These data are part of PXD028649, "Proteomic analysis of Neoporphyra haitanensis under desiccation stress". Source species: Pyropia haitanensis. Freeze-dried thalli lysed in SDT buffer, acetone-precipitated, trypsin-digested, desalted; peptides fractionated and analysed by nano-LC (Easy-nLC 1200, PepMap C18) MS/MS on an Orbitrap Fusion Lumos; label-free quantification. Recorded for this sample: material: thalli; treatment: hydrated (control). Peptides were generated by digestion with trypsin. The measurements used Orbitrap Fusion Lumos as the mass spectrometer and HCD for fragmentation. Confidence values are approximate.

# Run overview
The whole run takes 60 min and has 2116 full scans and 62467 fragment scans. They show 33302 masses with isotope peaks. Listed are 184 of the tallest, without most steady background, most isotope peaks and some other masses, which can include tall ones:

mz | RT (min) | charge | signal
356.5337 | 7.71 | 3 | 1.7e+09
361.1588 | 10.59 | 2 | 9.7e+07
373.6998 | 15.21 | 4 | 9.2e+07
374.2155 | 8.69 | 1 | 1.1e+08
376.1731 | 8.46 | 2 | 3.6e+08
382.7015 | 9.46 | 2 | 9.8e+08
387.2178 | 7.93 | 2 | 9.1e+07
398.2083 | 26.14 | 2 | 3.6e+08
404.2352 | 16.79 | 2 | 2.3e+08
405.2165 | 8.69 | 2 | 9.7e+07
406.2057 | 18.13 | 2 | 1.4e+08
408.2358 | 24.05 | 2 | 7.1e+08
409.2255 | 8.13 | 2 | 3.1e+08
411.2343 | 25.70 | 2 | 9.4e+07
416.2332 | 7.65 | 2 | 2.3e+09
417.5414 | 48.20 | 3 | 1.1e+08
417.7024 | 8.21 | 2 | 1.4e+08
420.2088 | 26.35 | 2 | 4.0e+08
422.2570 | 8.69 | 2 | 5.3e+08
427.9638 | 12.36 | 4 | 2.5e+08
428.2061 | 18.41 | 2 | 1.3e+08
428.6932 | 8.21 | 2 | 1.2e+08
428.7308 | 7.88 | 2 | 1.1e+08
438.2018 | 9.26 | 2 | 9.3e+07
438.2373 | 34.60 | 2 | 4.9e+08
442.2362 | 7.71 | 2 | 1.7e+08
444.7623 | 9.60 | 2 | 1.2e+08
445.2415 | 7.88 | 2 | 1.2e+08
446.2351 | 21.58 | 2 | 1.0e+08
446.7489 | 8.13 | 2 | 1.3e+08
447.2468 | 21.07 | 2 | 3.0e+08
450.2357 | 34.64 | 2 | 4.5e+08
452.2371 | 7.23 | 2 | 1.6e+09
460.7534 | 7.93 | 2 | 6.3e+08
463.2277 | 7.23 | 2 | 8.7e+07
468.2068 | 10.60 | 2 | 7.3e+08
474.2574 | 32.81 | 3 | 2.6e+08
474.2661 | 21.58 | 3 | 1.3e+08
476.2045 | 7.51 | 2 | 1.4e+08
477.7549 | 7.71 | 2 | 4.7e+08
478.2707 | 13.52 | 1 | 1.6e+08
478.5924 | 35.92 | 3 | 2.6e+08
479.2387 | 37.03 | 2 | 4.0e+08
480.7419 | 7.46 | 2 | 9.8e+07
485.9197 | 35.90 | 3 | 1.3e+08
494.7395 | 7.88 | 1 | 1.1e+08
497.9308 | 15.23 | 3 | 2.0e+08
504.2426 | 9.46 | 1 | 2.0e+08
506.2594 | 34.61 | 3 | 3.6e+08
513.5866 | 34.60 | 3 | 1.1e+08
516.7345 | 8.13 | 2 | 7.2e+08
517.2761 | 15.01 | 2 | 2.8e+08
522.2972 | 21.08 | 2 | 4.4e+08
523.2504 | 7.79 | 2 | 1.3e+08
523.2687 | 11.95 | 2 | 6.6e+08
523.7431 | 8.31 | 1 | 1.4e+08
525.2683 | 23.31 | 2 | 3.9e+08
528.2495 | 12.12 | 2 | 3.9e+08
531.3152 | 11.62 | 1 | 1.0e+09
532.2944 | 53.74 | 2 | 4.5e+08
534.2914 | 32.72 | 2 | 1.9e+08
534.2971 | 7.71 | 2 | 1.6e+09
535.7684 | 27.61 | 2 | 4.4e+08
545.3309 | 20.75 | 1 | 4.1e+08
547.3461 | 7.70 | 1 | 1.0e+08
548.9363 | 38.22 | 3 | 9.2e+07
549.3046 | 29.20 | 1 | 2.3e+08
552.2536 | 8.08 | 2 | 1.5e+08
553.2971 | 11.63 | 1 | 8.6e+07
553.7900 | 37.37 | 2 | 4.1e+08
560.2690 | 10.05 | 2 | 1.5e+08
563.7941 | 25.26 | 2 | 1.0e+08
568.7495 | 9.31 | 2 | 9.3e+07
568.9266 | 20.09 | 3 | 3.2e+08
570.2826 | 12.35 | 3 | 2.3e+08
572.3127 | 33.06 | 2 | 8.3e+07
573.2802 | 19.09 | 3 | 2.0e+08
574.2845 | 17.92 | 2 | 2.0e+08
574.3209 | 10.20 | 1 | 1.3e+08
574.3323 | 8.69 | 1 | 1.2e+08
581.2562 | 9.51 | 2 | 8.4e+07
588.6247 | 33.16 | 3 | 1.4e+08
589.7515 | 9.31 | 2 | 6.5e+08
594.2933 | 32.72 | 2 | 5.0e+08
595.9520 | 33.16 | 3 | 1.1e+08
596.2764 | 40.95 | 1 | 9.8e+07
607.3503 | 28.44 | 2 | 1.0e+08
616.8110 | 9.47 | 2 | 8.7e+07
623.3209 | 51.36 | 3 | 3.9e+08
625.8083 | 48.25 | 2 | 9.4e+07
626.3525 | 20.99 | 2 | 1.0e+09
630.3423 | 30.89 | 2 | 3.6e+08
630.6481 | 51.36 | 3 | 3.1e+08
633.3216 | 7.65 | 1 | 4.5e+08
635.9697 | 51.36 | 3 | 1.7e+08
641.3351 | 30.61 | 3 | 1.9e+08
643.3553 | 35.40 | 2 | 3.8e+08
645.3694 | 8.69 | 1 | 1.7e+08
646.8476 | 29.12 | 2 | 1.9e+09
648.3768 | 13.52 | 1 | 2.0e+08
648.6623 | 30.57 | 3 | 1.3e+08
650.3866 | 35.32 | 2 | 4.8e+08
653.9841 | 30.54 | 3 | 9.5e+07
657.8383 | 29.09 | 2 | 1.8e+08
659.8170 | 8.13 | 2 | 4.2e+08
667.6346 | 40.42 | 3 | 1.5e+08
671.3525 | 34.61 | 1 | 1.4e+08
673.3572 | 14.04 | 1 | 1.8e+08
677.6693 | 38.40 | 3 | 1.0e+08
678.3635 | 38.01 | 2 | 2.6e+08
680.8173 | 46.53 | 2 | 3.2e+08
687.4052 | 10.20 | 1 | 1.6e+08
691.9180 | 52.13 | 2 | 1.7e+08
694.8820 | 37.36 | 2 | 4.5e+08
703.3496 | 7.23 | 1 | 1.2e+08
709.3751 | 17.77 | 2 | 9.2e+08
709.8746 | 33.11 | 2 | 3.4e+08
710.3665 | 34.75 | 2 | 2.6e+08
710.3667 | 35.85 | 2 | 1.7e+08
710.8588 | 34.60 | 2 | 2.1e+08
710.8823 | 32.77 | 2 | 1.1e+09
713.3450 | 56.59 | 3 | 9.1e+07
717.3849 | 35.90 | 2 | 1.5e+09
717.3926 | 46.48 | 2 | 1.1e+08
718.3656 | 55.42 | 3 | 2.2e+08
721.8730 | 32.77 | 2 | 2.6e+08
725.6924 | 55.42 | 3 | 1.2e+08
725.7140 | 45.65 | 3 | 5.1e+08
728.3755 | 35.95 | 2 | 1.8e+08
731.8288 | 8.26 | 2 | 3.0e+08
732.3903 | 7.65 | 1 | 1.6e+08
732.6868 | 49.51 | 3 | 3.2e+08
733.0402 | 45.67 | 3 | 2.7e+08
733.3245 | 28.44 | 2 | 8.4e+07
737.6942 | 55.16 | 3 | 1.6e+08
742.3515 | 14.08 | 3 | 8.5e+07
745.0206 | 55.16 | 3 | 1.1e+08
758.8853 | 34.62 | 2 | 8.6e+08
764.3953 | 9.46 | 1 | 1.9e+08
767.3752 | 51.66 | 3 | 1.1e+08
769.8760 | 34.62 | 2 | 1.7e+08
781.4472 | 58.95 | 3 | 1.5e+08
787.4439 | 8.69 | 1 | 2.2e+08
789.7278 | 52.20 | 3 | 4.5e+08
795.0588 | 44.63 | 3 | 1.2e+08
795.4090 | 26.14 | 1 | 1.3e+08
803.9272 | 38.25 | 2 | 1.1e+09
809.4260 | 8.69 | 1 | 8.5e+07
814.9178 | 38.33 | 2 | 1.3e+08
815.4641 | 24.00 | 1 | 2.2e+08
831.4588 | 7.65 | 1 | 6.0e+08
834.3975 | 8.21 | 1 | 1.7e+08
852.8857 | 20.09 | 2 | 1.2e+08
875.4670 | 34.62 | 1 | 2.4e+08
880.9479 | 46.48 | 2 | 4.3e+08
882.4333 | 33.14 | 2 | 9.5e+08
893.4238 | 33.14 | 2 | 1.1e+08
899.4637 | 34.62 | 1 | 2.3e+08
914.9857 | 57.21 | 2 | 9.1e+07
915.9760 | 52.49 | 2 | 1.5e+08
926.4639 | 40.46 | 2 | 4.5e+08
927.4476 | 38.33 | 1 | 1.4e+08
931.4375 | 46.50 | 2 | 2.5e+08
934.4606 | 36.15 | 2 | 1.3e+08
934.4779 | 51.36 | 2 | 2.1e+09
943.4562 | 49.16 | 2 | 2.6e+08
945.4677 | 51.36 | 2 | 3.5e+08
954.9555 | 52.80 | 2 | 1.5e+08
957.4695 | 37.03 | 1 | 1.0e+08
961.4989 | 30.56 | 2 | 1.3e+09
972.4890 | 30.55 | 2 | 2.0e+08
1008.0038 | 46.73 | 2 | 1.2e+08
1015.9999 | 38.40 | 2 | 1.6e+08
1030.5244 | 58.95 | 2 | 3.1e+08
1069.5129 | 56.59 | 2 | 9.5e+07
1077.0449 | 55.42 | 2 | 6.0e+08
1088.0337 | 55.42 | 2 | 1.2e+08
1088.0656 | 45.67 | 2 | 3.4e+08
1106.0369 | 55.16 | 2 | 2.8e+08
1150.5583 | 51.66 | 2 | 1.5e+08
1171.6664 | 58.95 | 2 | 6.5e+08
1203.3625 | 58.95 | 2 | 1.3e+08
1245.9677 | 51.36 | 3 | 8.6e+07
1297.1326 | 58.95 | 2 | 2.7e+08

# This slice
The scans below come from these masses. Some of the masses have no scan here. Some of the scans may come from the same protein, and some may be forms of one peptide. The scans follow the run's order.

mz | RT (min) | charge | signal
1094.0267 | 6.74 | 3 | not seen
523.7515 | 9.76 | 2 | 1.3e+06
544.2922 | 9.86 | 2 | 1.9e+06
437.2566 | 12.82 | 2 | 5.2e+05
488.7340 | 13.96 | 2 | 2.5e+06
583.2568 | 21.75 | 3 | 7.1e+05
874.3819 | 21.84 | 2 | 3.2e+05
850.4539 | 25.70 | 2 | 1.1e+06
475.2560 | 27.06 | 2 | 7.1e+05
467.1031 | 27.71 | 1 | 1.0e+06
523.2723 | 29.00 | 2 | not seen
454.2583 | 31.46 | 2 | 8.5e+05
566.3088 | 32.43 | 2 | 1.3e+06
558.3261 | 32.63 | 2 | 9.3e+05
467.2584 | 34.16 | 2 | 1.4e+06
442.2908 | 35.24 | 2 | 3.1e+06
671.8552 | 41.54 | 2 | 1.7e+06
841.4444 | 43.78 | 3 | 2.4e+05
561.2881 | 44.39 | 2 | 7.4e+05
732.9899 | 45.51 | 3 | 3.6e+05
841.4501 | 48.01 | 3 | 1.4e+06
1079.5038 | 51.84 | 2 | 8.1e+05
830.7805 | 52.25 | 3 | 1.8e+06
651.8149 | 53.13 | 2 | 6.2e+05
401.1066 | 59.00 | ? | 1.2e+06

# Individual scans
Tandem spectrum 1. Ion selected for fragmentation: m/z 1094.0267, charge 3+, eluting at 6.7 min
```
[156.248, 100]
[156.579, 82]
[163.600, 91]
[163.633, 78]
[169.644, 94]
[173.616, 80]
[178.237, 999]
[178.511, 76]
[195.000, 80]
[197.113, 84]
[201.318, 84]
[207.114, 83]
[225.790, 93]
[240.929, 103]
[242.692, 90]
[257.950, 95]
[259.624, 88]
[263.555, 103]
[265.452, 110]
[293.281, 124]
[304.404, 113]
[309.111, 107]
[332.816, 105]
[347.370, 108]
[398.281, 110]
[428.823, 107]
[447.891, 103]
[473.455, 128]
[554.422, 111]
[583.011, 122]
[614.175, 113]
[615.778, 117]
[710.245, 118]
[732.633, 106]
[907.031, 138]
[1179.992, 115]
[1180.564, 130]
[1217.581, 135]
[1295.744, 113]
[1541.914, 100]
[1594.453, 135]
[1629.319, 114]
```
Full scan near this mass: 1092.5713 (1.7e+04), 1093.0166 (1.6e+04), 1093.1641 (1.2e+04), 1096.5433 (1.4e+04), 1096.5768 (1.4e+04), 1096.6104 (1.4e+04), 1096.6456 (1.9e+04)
Candidates: unknown

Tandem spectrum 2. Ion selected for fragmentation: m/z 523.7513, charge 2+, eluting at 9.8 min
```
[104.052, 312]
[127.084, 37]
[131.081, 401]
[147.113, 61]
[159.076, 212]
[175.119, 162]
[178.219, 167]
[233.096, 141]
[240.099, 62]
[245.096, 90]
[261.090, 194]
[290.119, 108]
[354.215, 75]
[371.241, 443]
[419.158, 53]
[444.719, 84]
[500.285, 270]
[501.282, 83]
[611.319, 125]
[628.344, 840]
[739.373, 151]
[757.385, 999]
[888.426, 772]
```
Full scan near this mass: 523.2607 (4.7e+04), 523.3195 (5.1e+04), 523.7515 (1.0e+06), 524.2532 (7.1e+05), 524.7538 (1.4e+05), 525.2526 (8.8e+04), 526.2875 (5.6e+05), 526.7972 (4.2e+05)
Candidates:
- SAMEQEPVR (prob. 99%)
Protein: Uncharacterized protein (I4F81_004513, A0ACC3BWT6, Pyropia yezoensis)
Peak annotations: 175.12 y1; 371.24 y3; 500.29 y4; 628.34 y5; 757.39 y6; 888.43 y7; 444.72 y7(2+); 159.08 b2; 290.12 b3; 419.16 b4; 354.22 y3-NH3; 611.32 y5-NH3; 739.37 y6-H2O; 131.08 a2; 233.10 internal ME-CO; 261.09 internal ME; 104.05 imm(M)

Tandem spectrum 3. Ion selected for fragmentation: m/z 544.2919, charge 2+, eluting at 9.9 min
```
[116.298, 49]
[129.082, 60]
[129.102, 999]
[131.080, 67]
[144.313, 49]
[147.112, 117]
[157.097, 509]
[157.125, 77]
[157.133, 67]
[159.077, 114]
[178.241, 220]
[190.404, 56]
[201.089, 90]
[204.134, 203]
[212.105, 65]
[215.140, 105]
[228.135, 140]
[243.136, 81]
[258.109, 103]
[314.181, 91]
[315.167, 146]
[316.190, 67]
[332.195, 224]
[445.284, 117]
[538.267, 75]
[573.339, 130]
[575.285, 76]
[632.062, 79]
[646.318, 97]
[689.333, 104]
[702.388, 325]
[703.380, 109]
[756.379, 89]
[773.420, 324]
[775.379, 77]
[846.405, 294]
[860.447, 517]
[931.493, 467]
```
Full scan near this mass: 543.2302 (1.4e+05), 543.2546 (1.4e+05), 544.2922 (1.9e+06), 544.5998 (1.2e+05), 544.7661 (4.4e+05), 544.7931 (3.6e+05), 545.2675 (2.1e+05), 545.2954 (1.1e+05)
Candidates:
- GVASAEQIQGK (prob. 99%)
Protein: Uncharacterized protein (I4F81_005374, A0ACC3BY25, Pyropia yezoensis)
Peak annotations: 147.11 y1; 204.13 y2; 332.20 y3; 445.28 y4; 573.34 y5; 702.39 y6; 773.42 y7; 860.45 y8; 931.49 y9; 157.10 b2; 228.14 b3; 315.17 b4; 756.38 b8; 314.18 y3-H2O; 129.10 a2; 131.08 internal AS-CO; 159.08 internal AS; 201.09 internal AE; 258.11 internal EQ

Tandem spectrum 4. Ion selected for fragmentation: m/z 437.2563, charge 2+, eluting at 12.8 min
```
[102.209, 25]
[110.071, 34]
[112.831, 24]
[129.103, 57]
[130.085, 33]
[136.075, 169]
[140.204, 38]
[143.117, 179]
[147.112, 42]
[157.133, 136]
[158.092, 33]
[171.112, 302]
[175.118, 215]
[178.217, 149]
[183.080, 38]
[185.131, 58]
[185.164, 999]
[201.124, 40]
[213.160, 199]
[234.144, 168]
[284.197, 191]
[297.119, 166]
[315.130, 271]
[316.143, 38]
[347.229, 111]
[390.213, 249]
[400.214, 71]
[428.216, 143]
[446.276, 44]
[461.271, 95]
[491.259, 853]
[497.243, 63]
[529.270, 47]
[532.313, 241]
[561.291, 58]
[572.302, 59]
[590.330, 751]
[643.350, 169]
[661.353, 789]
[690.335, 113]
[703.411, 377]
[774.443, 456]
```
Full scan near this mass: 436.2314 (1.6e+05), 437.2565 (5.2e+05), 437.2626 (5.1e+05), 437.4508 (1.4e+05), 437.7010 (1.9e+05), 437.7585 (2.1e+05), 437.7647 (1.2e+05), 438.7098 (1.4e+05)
Candidates:
- VIEANLSK (prob. 99%)
Protein: Uncharacterized protein (I4F81_005528, A0ACC3BZI5, Pyropia yezoensis)
Peak annotations: 147.11 y1; 234.14 y2; 347.23 y3; 461.27 y4; 532.31 y5; 661.35 y6; 774.44 y7; 213.16 b2; 129.10 y1-H2O; 130.09 y1-NH3; 643.35 y6-H2O; 185.16 a2; 297.12 internal EAN-H2O; 315.13 internal EAN; 428.22 internal IEAN

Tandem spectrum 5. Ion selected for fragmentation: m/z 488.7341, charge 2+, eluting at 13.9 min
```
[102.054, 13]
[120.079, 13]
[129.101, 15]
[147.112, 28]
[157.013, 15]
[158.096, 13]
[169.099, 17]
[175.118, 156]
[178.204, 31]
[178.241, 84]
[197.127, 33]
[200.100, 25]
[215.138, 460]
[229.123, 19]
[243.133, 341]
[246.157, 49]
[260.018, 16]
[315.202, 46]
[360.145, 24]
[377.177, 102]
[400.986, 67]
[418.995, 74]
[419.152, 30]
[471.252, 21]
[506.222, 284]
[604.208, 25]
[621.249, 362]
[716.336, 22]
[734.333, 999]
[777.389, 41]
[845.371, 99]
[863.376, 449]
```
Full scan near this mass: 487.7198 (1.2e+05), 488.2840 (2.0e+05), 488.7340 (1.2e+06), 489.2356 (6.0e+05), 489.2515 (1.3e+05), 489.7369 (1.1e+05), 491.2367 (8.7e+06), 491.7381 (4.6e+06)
Candidates:
- IELDESDR (prob. 99%)
Protein: Uncharacterized protein (I4F81_007021, A0ACC3C2X0, Pyropia yezoensis)
Peak annotations: 175.12 y1; 377.18 y3; 506.22 y4; 621.25 y5; 734.33 y6; 863.38 y7; 243.13 b2; 471.25 b4; 845.37 y7-H2O; 215.14 a2; 102.05 imm(E)

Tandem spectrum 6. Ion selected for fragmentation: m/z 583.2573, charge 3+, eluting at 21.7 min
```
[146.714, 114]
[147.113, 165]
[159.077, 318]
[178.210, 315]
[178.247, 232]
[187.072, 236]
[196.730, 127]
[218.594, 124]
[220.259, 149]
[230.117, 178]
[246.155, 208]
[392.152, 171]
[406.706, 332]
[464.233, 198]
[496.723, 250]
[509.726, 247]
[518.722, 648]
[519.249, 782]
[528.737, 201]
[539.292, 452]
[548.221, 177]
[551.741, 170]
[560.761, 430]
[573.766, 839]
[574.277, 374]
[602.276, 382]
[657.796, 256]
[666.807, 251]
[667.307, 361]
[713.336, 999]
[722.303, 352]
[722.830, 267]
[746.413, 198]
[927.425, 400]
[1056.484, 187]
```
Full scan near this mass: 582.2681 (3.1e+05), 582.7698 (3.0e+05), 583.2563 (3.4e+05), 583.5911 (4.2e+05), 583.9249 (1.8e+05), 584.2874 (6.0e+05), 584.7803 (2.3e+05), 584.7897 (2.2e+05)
Candidates:
- DATQEFEDVGHSGEAR (prob. 99%)
Protein: Uncharacterized protein (I4F81_012731, A0ACC3CJH5, Pyropia yezoensis)
Peak annotations: 246.16 y2; 519.25 y5; 713.34 y7; 406.71 y8(2+); 927.43 y9; 1056.48 y10; 528.74 y10(2+); 602.28 y11(2+); 666.81 y12(2+); 187.07 b2; 657.80 y12-H2O(2+); 722.30 y13-NH3(2+); 159.08 a2; 230.12 internal TQ; 667.31 y12(2+)+i

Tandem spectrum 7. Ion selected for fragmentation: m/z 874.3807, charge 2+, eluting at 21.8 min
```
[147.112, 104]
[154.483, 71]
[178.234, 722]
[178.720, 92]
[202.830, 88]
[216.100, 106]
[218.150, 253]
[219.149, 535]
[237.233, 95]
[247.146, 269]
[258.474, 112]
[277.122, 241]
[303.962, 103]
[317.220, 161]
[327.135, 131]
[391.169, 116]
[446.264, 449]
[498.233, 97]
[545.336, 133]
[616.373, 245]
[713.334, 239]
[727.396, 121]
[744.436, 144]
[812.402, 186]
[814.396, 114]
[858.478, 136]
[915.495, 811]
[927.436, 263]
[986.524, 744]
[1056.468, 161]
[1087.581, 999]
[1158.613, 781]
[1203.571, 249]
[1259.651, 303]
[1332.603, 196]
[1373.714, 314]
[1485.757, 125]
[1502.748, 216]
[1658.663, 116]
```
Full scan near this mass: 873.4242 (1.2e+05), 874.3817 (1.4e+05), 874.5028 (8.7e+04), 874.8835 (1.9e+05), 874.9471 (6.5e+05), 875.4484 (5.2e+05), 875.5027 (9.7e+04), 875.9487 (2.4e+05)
The same neutral mass as scan 6, in a different charge state and at about the same time. Shared peaks include scan 6's y7, y9 and y10.
Candidates:
- DATQEFEDVGHSGEAR (prob. 90%)
Protein: Uncharacterized protein (I4F81_012731, A0ACC3CJH5, Pyropia yezoensis)
Peak annotations: 713.33 y7; 812.40 y8; 927.44 y9; 1056.47 y10; 1332.60 y12

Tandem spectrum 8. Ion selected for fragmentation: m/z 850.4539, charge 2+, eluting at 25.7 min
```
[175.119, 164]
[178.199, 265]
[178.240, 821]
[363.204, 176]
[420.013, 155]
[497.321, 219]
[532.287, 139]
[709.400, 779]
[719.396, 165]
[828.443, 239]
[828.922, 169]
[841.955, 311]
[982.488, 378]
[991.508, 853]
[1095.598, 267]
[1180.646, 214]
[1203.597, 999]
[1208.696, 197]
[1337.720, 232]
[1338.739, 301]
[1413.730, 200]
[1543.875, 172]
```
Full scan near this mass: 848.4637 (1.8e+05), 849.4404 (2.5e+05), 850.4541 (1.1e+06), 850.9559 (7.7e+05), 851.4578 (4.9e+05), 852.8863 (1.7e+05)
Candidates: none found

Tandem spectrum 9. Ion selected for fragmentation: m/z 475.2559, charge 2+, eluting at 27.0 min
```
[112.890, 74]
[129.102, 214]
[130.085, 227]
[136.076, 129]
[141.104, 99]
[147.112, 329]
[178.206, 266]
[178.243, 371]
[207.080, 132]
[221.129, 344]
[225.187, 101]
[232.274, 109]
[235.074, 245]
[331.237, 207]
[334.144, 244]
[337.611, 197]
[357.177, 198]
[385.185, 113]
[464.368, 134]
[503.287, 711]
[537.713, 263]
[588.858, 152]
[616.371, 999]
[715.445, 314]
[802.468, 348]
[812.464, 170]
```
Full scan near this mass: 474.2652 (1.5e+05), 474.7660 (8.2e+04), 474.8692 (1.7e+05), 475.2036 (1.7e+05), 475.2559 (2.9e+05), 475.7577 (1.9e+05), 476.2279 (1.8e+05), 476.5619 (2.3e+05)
Candidates:
- M(+15.99)SVLGDALK (prob. 99%)
Protein: 40S ribosomal protein S15a (H2ELY4, Pyropia haitanensis)
Peak annotations: 147.11 y1; 331.24 y3; 503.29 y5; 616.37 y6; 715.45 y7; 802.47 y8; 235.07 b2; 334.14 b3; 129.10 y1-H2O; 130.09 y1-NH3; 207.08 a2; 357.18 internal LGDA

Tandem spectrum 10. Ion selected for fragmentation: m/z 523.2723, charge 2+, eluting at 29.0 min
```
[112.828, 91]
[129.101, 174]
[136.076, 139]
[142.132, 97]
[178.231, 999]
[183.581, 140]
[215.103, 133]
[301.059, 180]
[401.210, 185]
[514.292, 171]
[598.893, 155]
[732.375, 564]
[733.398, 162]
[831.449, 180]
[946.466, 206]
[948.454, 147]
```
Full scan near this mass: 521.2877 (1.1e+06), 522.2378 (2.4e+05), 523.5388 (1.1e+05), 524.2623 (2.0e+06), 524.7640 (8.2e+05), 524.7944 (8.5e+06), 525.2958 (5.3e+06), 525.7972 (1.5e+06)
Candidates:
- VDVSMLPER (prob. 99%)
Protein: Uncharacterized protein (I4F81_010007, A0ACC3CC24, Pyropia yezoensis)
Peak annotations: 514.29 y4; 732.38 y6; 831.45 y7; 946.47 y8; 215.10 b2; 401.21 b4

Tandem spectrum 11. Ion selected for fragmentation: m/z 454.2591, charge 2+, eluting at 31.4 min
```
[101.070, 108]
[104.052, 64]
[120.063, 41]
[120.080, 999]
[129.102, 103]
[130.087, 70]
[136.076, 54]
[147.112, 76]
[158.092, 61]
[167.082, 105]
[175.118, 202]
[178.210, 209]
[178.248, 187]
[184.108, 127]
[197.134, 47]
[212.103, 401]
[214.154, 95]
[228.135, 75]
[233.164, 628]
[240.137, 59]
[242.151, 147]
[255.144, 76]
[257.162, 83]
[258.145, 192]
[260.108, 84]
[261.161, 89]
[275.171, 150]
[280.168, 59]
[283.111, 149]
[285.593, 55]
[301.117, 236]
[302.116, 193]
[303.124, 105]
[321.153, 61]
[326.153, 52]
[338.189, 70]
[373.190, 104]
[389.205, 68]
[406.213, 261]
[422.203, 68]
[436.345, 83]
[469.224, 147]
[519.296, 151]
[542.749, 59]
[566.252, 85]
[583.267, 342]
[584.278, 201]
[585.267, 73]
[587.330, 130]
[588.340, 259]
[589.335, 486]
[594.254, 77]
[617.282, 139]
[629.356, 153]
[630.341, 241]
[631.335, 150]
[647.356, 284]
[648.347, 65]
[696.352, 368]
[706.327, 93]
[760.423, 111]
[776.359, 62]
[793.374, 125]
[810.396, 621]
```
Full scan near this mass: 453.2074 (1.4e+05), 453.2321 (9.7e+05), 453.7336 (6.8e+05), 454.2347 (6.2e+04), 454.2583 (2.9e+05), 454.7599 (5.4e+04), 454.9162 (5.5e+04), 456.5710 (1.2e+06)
Candidates:
- FLQIMQK (prob. 90%)
Protein: 40S ribosomal protein S15a (H2ELY4, Pyropia haitanensis)
Peak annotations: 147.11 y1; 275.17 y2; 406.21 y3; 519.30 y4; 647.36 y5; 261.16 b2; 129.10 y1-H2O; 130.09 y1-NH3; 257.16 y2-H2O; 258.15 y2-NH3; 233.16 a2; 373.19 internal QIM; 101.07 imm(Q); 104.05 imm(M); 120.08 imm(F)

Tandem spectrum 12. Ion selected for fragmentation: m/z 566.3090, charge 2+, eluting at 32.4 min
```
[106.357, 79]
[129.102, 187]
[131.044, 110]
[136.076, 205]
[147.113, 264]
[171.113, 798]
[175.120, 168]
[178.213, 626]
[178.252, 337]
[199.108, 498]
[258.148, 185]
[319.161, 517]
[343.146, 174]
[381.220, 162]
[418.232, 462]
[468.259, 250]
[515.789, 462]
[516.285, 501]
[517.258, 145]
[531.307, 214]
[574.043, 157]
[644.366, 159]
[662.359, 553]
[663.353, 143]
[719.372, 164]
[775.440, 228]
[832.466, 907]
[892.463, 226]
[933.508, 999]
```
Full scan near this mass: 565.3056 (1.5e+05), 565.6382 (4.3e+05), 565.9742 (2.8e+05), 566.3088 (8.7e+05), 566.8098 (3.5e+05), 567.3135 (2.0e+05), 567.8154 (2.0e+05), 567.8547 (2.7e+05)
Candidates:
- TPTGIMLVGDK (prob. 99%)
Protein: Uncharacterized protein (I4F81_004513, A0ACC3BWT6, Pyropia yezoensis)
Peak annotations: 147.11 y1; 319.16 y3; 418.23 y4; 531.31 y5; 662.36 y6; 775.44 y7; 832.47 y8; 933.51 y9; 515.79 y10(2+); 199.11 b2; 129.10 y1-H2O; 171.11 a2

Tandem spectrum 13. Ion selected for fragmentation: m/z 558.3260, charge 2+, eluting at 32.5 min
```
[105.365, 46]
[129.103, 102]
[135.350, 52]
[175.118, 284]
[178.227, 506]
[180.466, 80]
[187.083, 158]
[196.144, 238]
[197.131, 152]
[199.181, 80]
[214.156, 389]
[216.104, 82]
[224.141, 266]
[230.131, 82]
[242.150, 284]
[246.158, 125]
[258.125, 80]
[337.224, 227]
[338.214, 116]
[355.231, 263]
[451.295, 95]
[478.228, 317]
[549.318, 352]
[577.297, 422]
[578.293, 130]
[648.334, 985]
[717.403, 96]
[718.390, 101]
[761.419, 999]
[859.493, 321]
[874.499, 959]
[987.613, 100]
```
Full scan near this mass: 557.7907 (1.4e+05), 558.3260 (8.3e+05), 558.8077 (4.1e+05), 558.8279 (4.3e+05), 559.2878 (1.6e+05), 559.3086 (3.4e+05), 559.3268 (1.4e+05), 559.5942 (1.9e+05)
Candidates:
- QLIIAVTSDR (prob. 99%)
Protein: Uncharacterized protein (I4F81_004513, A0ACC3BWT6, Pyropia yezoensis)
Peak annotations: 175.12 y1; 478.23 y4; 577.30 y5; 648.33 y6; 761.42 y7; 874.50 y8; 242.15 b2; 355.23 b3; 224.14 b2-H2O; 337.22 b3-H2O; 451.30 b4-NH3; 214.16 a2; 549.32 parent-H2O(2+)

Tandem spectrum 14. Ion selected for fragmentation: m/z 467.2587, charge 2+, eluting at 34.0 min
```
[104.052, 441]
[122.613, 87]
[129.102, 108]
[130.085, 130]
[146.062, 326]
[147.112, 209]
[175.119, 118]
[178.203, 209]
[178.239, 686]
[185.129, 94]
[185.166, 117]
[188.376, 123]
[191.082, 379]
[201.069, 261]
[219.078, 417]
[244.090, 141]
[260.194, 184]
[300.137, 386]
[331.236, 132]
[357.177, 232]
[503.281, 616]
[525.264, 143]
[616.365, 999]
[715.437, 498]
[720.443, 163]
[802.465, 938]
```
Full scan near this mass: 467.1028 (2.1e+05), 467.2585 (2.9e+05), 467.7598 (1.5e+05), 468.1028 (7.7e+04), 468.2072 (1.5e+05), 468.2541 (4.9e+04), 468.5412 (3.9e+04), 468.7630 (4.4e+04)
Relative to scan 9, the neutral mass is about 15.99 Da lighter. The peaks in common include scan 9's y1, y3, y5, y6, y7 and y8. Moved by the same mass: that scan's b2 to 219.08.
Candidates:
- MSVLGDALK (prob. 99%)
Protein: 40S ribosomal protein S15a (H2ELY4, Pyropia haitanensis)
Peak annotations: 147.11 y1; 260.19 y2; 331.24 y3; 503.28 y5; 616.37 y6; 715.44 y7; 802.47 y8; 219.08 b2; 129.10 y1-H2O; 130.09 y1-NH3; 201.07 b2-H2O; 300.14 b3-H2O; 191.08 a2; 185.13 internal AL; 244.09 internal GDA; 357.18 internal LGDA; 104.05 imm(M)

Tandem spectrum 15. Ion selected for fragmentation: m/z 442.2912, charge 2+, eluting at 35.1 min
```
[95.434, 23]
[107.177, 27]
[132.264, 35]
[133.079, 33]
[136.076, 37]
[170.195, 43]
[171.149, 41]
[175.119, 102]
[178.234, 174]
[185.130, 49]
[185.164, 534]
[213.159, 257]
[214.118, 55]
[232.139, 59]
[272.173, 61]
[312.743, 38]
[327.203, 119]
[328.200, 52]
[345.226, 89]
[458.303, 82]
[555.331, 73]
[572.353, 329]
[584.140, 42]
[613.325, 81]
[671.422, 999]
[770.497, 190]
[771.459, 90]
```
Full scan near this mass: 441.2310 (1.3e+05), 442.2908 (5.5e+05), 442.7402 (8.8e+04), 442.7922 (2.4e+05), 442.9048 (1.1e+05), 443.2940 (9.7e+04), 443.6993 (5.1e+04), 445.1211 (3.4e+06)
Candidates:
- IVVNLIGR (prob. 99%)
Protein: 40S ribosomal protein S15a (H2ELY4, Pyropia haitanensis)
Peak annotations: 175.12 y1; 232.14 y2; 345.23 y3; 458.30 y4; 572.35 y5; 671.42 y6; 770.50 y7; 213.16 b2; 328.20 y3-NH3; 555.33 y5-NH3; 185.16 a2; 214.12 internal VN; 327.20 internal VNL

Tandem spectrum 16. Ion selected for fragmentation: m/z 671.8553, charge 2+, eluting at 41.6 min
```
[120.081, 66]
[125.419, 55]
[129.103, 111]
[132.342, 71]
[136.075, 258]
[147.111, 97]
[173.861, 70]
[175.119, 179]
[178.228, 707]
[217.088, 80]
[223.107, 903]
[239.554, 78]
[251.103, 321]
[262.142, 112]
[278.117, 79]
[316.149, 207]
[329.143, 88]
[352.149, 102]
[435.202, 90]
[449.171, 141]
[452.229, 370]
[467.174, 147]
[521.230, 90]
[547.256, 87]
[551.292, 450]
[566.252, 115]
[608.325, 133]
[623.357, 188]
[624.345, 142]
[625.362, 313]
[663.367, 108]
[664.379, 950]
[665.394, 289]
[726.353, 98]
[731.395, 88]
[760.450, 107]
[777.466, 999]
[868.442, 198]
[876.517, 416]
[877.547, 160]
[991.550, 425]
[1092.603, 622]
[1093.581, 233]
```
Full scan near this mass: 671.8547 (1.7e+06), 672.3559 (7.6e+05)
Candidates:
- SYTDVILVYNR (prob. 99%)
Protein: Uncharacterized protein (I4F81_004513, A0ACC3BWT6, Pyropia yezoensis)
Peak annotations: 175.12 y1; 452.23 y3; 551.29 y4; 664.38 y5; 777.47 y6; 876.52 y7; 991.55 y8; 1092.60 y9; 251.10 b2; 352.15 b3; 467.17 b4; 566.25 b5; 435.20 y3-NH3; 760.45 y6-NH3; 449.17 b4-H2O; 223.11 a2; 316.15 internal TDV; 136.08 imm(Y)

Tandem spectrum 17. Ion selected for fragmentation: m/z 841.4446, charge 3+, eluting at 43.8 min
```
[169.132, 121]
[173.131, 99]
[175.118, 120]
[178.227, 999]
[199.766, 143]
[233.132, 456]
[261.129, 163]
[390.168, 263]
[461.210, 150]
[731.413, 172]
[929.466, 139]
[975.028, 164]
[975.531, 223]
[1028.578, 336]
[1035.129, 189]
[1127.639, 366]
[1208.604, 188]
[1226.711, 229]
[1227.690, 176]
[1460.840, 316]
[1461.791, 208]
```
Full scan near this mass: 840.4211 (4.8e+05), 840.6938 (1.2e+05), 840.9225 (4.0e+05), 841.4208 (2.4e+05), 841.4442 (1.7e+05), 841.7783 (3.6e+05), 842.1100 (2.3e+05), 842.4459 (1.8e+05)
Candidates:
- M(+15.99)LEALGM(+15.99)GNLPHVVVQTTPVEVR (prob. 90%)
Protein: Uncharacterized protein (I4F81_009395, A0ACC3CAR8, Pyropia yezoensis)
Peak annotations: 175.12 y1; 1028.58 y9; 1127.64 y10; 1226.71 y11; 1460.84 y13; 975.03 y18(2+); 261.13 b2; 390.17 b3; 461.21 b4; 233.13 a2; 975.53 y18(2+)+i

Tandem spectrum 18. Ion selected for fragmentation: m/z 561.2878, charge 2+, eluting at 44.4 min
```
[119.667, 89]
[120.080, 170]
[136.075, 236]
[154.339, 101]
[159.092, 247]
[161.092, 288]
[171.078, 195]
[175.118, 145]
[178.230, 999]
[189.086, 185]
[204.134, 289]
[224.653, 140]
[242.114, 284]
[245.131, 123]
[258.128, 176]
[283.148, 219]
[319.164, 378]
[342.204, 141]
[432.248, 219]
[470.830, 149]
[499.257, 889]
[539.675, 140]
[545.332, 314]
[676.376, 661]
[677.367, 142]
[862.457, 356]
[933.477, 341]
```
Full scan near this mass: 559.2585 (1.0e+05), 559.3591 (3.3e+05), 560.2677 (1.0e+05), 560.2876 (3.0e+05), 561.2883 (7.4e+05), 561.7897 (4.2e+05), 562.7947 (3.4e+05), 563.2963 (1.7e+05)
Candidates:
- TSAWMLIDGK (prob. 99%)
Protein: Uncharacterized protein (I4F81_012731, A0ACC3CJH5, Pyropia yezoensis)
Peak annotations: 204.13 y2; 319.16 y3; 432.25 y4; 545.33 y5; 676.38 y6; 862.46 y7; 933.48 y8; 189.09 b2; 171.08 b2-H2O; 242.11 b3-H2O; 161.09 a2; 342.20 internal LID; 159.09 imm(W)

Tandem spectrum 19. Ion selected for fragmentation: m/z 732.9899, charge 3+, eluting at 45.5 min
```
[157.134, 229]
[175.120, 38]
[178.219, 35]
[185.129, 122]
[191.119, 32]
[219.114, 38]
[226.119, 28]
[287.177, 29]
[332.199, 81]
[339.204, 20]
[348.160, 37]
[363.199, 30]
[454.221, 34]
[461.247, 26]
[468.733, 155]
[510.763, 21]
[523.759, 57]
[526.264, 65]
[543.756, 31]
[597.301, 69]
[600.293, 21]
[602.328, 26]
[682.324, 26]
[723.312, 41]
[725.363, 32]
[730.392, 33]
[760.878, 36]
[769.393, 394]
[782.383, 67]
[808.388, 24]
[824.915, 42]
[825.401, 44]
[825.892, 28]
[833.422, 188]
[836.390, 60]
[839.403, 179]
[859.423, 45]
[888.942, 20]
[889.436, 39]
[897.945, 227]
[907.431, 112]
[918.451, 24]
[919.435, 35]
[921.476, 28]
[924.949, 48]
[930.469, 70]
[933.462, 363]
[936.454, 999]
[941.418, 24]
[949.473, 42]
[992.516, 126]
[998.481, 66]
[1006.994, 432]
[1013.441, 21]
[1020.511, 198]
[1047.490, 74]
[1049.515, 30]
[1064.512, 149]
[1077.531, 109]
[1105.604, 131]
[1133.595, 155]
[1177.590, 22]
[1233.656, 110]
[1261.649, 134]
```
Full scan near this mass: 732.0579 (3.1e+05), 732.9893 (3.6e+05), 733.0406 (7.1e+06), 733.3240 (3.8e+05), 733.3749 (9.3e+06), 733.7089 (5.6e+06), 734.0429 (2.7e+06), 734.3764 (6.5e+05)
Candidates: unassigned

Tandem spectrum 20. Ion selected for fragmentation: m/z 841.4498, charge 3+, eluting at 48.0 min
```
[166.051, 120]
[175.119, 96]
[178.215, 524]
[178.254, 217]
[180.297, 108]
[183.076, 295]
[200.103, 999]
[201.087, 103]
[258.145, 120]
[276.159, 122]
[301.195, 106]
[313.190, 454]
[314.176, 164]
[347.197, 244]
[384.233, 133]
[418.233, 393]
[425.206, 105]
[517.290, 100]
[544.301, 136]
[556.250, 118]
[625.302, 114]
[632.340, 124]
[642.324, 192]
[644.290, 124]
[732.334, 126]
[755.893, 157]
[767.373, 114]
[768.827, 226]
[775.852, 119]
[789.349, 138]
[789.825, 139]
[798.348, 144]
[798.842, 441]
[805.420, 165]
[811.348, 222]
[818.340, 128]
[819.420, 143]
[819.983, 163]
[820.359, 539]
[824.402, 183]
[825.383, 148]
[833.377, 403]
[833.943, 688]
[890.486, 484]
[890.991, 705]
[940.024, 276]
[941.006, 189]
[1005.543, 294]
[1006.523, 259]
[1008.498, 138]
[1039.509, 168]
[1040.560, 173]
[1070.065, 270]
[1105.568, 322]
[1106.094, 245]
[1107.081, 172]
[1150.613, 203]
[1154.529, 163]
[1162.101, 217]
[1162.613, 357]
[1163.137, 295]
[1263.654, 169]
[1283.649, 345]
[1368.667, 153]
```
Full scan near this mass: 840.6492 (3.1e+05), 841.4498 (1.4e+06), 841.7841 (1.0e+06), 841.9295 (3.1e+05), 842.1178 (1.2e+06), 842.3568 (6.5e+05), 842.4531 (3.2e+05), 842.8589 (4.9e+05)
Candidates:
- AQLAEMVIGVARPPTAEEAAVAAEK (prob. 99%)
Protein: Uncharacterized protein (I4F81_012731, A0ACC3CJH5, Pyropia yezoensis)
Peak annotations: 276.16 y2; 347.20 y3; 418.23 y4; 517.29 y5; 1283.65 y13; 642.32 y13(2+); 755.89 y15(2+); 805.42 y16(2+); 833.94 y17(2+); 890.49 y18(2+); 940.02 y19(2+); 1005.54 y20(2+); 1070.07 y21(2+); 1105.57 y22(2+); 1162.10 y23(2+); 200.10 b2; 313.19 b3; 258.15 y2-H2O; 183.08 b2-NH3; 201.09 internal AE; 890.99 y18(2+)+i; 1162.61 y23(2+)+i

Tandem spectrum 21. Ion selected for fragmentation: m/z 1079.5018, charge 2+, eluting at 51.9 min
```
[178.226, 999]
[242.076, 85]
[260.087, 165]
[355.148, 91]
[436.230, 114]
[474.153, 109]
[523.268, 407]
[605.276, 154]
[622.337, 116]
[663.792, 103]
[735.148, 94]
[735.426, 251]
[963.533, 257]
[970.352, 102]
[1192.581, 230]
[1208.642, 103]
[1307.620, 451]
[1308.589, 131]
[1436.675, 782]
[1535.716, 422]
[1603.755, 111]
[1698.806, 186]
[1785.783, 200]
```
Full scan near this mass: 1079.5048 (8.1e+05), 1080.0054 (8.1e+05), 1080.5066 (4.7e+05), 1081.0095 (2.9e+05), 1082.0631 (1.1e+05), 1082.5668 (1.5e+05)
Candidates:
- DGSLSYVEDNDEVLVSGFGR (prob. 99%)
Protein: Uncharacterized protein (I4F81_005723, A0ACC3BYQ4, Pyropia yezoensis)
Peak annotations: 436.23 y4; 523.27 y5; 622.34 y6; 735.43 y7; 963.53 y9; 1192.58 y11; 1307.62 y12; 1436.68 y13; 1535.72 y14; 1698.81 y15; 260.09 b3; 242.08 b3-H2O; 474.15 internal EDND

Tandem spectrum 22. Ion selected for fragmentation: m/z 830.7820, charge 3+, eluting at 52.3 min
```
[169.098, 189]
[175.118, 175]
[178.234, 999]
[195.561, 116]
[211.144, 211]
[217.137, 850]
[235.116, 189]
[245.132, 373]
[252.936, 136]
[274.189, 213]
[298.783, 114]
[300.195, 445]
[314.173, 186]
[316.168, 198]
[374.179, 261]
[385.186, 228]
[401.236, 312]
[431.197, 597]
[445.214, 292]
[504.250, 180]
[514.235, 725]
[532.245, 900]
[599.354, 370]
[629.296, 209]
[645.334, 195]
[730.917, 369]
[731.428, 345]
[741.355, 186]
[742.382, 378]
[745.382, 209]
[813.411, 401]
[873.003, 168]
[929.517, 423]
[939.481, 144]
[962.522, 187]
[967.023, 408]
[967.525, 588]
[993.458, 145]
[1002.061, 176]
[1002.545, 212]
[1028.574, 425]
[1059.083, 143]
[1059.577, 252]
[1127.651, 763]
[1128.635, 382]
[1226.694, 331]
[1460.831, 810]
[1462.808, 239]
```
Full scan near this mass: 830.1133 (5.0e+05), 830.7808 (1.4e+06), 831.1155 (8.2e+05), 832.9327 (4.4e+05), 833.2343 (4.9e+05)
Relative to scan 17, the neutral mass is about 31.99 Da lighter. The peaks in common include that scan's y1, y9, y10, y11 and y13.
Candidates:
- MLEALGMGNLPHVVVQTTPVEVR (prob. 99%)
Protein: Uncharacterized protein (I4F81_009395, A0ACC3CAR8, Pyropia yezoensis)
Peak annotations: 175.12 y1; 274.19 y2; 599.35 y5; 401.24 y7(2+); 929.52 y8; 1028.57 y9; 1127.65 y10; 1226.69 y11; 1460.83 y13; 730.92 y13(2+); 873.00 y16(2+); 967.02 y18(2+); 1059.08 y20(2+); 245.13 b2; 374.18 b3; 445.21 b4; 217.14 a2; 314.17 internal LEA; 967.53 y18(2+)+i; 1059.58 y20(2+)+i

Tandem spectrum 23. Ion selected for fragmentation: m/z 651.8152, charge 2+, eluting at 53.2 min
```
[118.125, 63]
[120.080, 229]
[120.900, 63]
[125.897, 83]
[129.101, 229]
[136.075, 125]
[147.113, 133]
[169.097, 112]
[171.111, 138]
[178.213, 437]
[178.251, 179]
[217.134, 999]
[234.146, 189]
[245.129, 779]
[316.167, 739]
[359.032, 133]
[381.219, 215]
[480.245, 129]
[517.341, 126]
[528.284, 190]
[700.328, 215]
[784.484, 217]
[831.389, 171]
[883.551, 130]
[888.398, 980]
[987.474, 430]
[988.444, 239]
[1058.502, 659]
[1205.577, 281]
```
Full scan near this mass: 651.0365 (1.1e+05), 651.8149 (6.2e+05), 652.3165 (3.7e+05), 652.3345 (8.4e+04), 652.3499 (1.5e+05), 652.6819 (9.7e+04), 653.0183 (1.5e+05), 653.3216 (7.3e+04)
Candidates:
- PFAVGMGDFFSK (prob. 99%)
Protein: Uncharacterized protein (I4F81_004513, A0ACC3BWT6, Pyropia yezoensis)
Peak annotations: 147.11 y1; 234.15 y2; 381.22 y3; 528.28 y4; 700.33 y6; 888.40 y8; 987.47 y9; 1058.50 y10; 1205.58 y11; 245.13 b2; 316.17 b3; 129.10 y1-H2O; 217.13 a2; 120.08 imm(F)

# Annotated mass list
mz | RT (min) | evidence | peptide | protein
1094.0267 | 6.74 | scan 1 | no label | -
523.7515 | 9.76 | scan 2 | SAMEQEPVR | Uncharacterized protein (A0ACC3BWT6)
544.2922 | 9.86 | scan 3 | GVASAEQIQGK | Uncharacterized protein (A0ACC3BY25)
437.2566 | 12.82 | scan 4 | VIEANLSK | Uncharacterized protein (A0ACC3BZI5)
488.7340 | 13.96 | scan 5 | IELDESDR | Uncharacterized protein (A0ACC3C2X0)
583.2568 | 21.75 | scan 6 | DATQEFEDVGHSGEAR | Uncharacterized protein (A0ACC3CJH5)
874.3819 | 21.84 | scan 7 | DATQEFEDVGHSGEAR | Uncharacterized protein (A0ACC3CJH5)
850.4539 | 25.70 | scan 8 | no label | -
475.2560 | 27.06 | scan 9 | M(+15.99)SVLGDALK | 40S ribosomal protein S15a (H2ELY4)
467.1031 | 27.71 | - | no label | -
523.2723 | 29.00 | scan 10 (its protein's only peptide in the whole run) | VDVSMLPER | Uncharacterized protein (A0ACC3CC24) (rests on one peptide)
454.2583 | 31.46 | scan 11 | FLQIMQK | 40S ribosomal protein S15a (H2ELY4)
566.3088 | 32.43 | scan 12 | TPTGIMLVGDK | Uncharacterized protein (A0ACC3BWT6)
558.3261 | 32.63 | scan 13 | QLIIAVTSDR | Uncharacterized protein (A0ACC3BWT6)
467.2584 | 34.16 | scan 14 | MSVLGDALK | 40S ribosomal protein S15a (H2ELY4)
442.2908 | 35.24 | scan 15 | IVVNLIGR | 40S ribosomal protein S15a (H2ELY4)
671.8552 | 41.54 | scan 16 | SYTDVILVYNR | Uncharacterized protein (A0ACC3BWT6)
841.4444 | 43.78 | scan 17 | M(+15.99)LEALGM(+15.99)GNLPHVVVQTTPVEVR | Uncharacterized protein (A0ACC3CAR8)
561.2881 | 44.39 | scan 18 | TSAWMLIDGK | Uncharacterized protein (A0ACC3CJH5)
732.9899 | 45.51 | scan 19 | no label | -
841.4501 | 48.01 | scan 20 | AQLAEMVIGVARPPTAEEAAVAAEK | Uncharacterized protein (A0ACC3CJH5)
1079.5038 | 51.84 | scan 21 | DGSLSYVEDNDEVLVSGFGR | Uncharacterized protein (A0ACC3BYQ4)
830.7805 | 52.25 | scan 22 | MLEALGMGNLPHVVVQTTPVEVR | Uncharacterized protein (A0ACC3CAR8)
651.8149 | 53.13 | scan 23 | PFAVGMGDFFSK | Uncharacterized protein (A0ACC3BWT6)
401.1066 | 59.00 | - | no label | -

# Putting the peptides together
- Scans 2, 12, 13, 16 and 23: 5 peptides of Uncharacterized protein (I4F81_004513, A0ACC3BWT6, Pyropia yezoensis). These scans cover residues 218-229, 253-262, 287-297, 338-348 and 351-359 of its 462 residues.
- Scans 6, 7, 18 and 20: 3 peptides of Uncharacterized protein (I4F81_012731, A0ACC3CJH5, Pyropia yezoensis). These scans cover residues 22-31 and 56-96 of its 137 residues.
- Scans 9, 11, 14 and 15: 3 peptides of 40S ribosomal protein S15a (H2ELY4, Pyropia haitanensis). These scans cover residues 4-12, 37-43 and 61-68 of its 130 residues.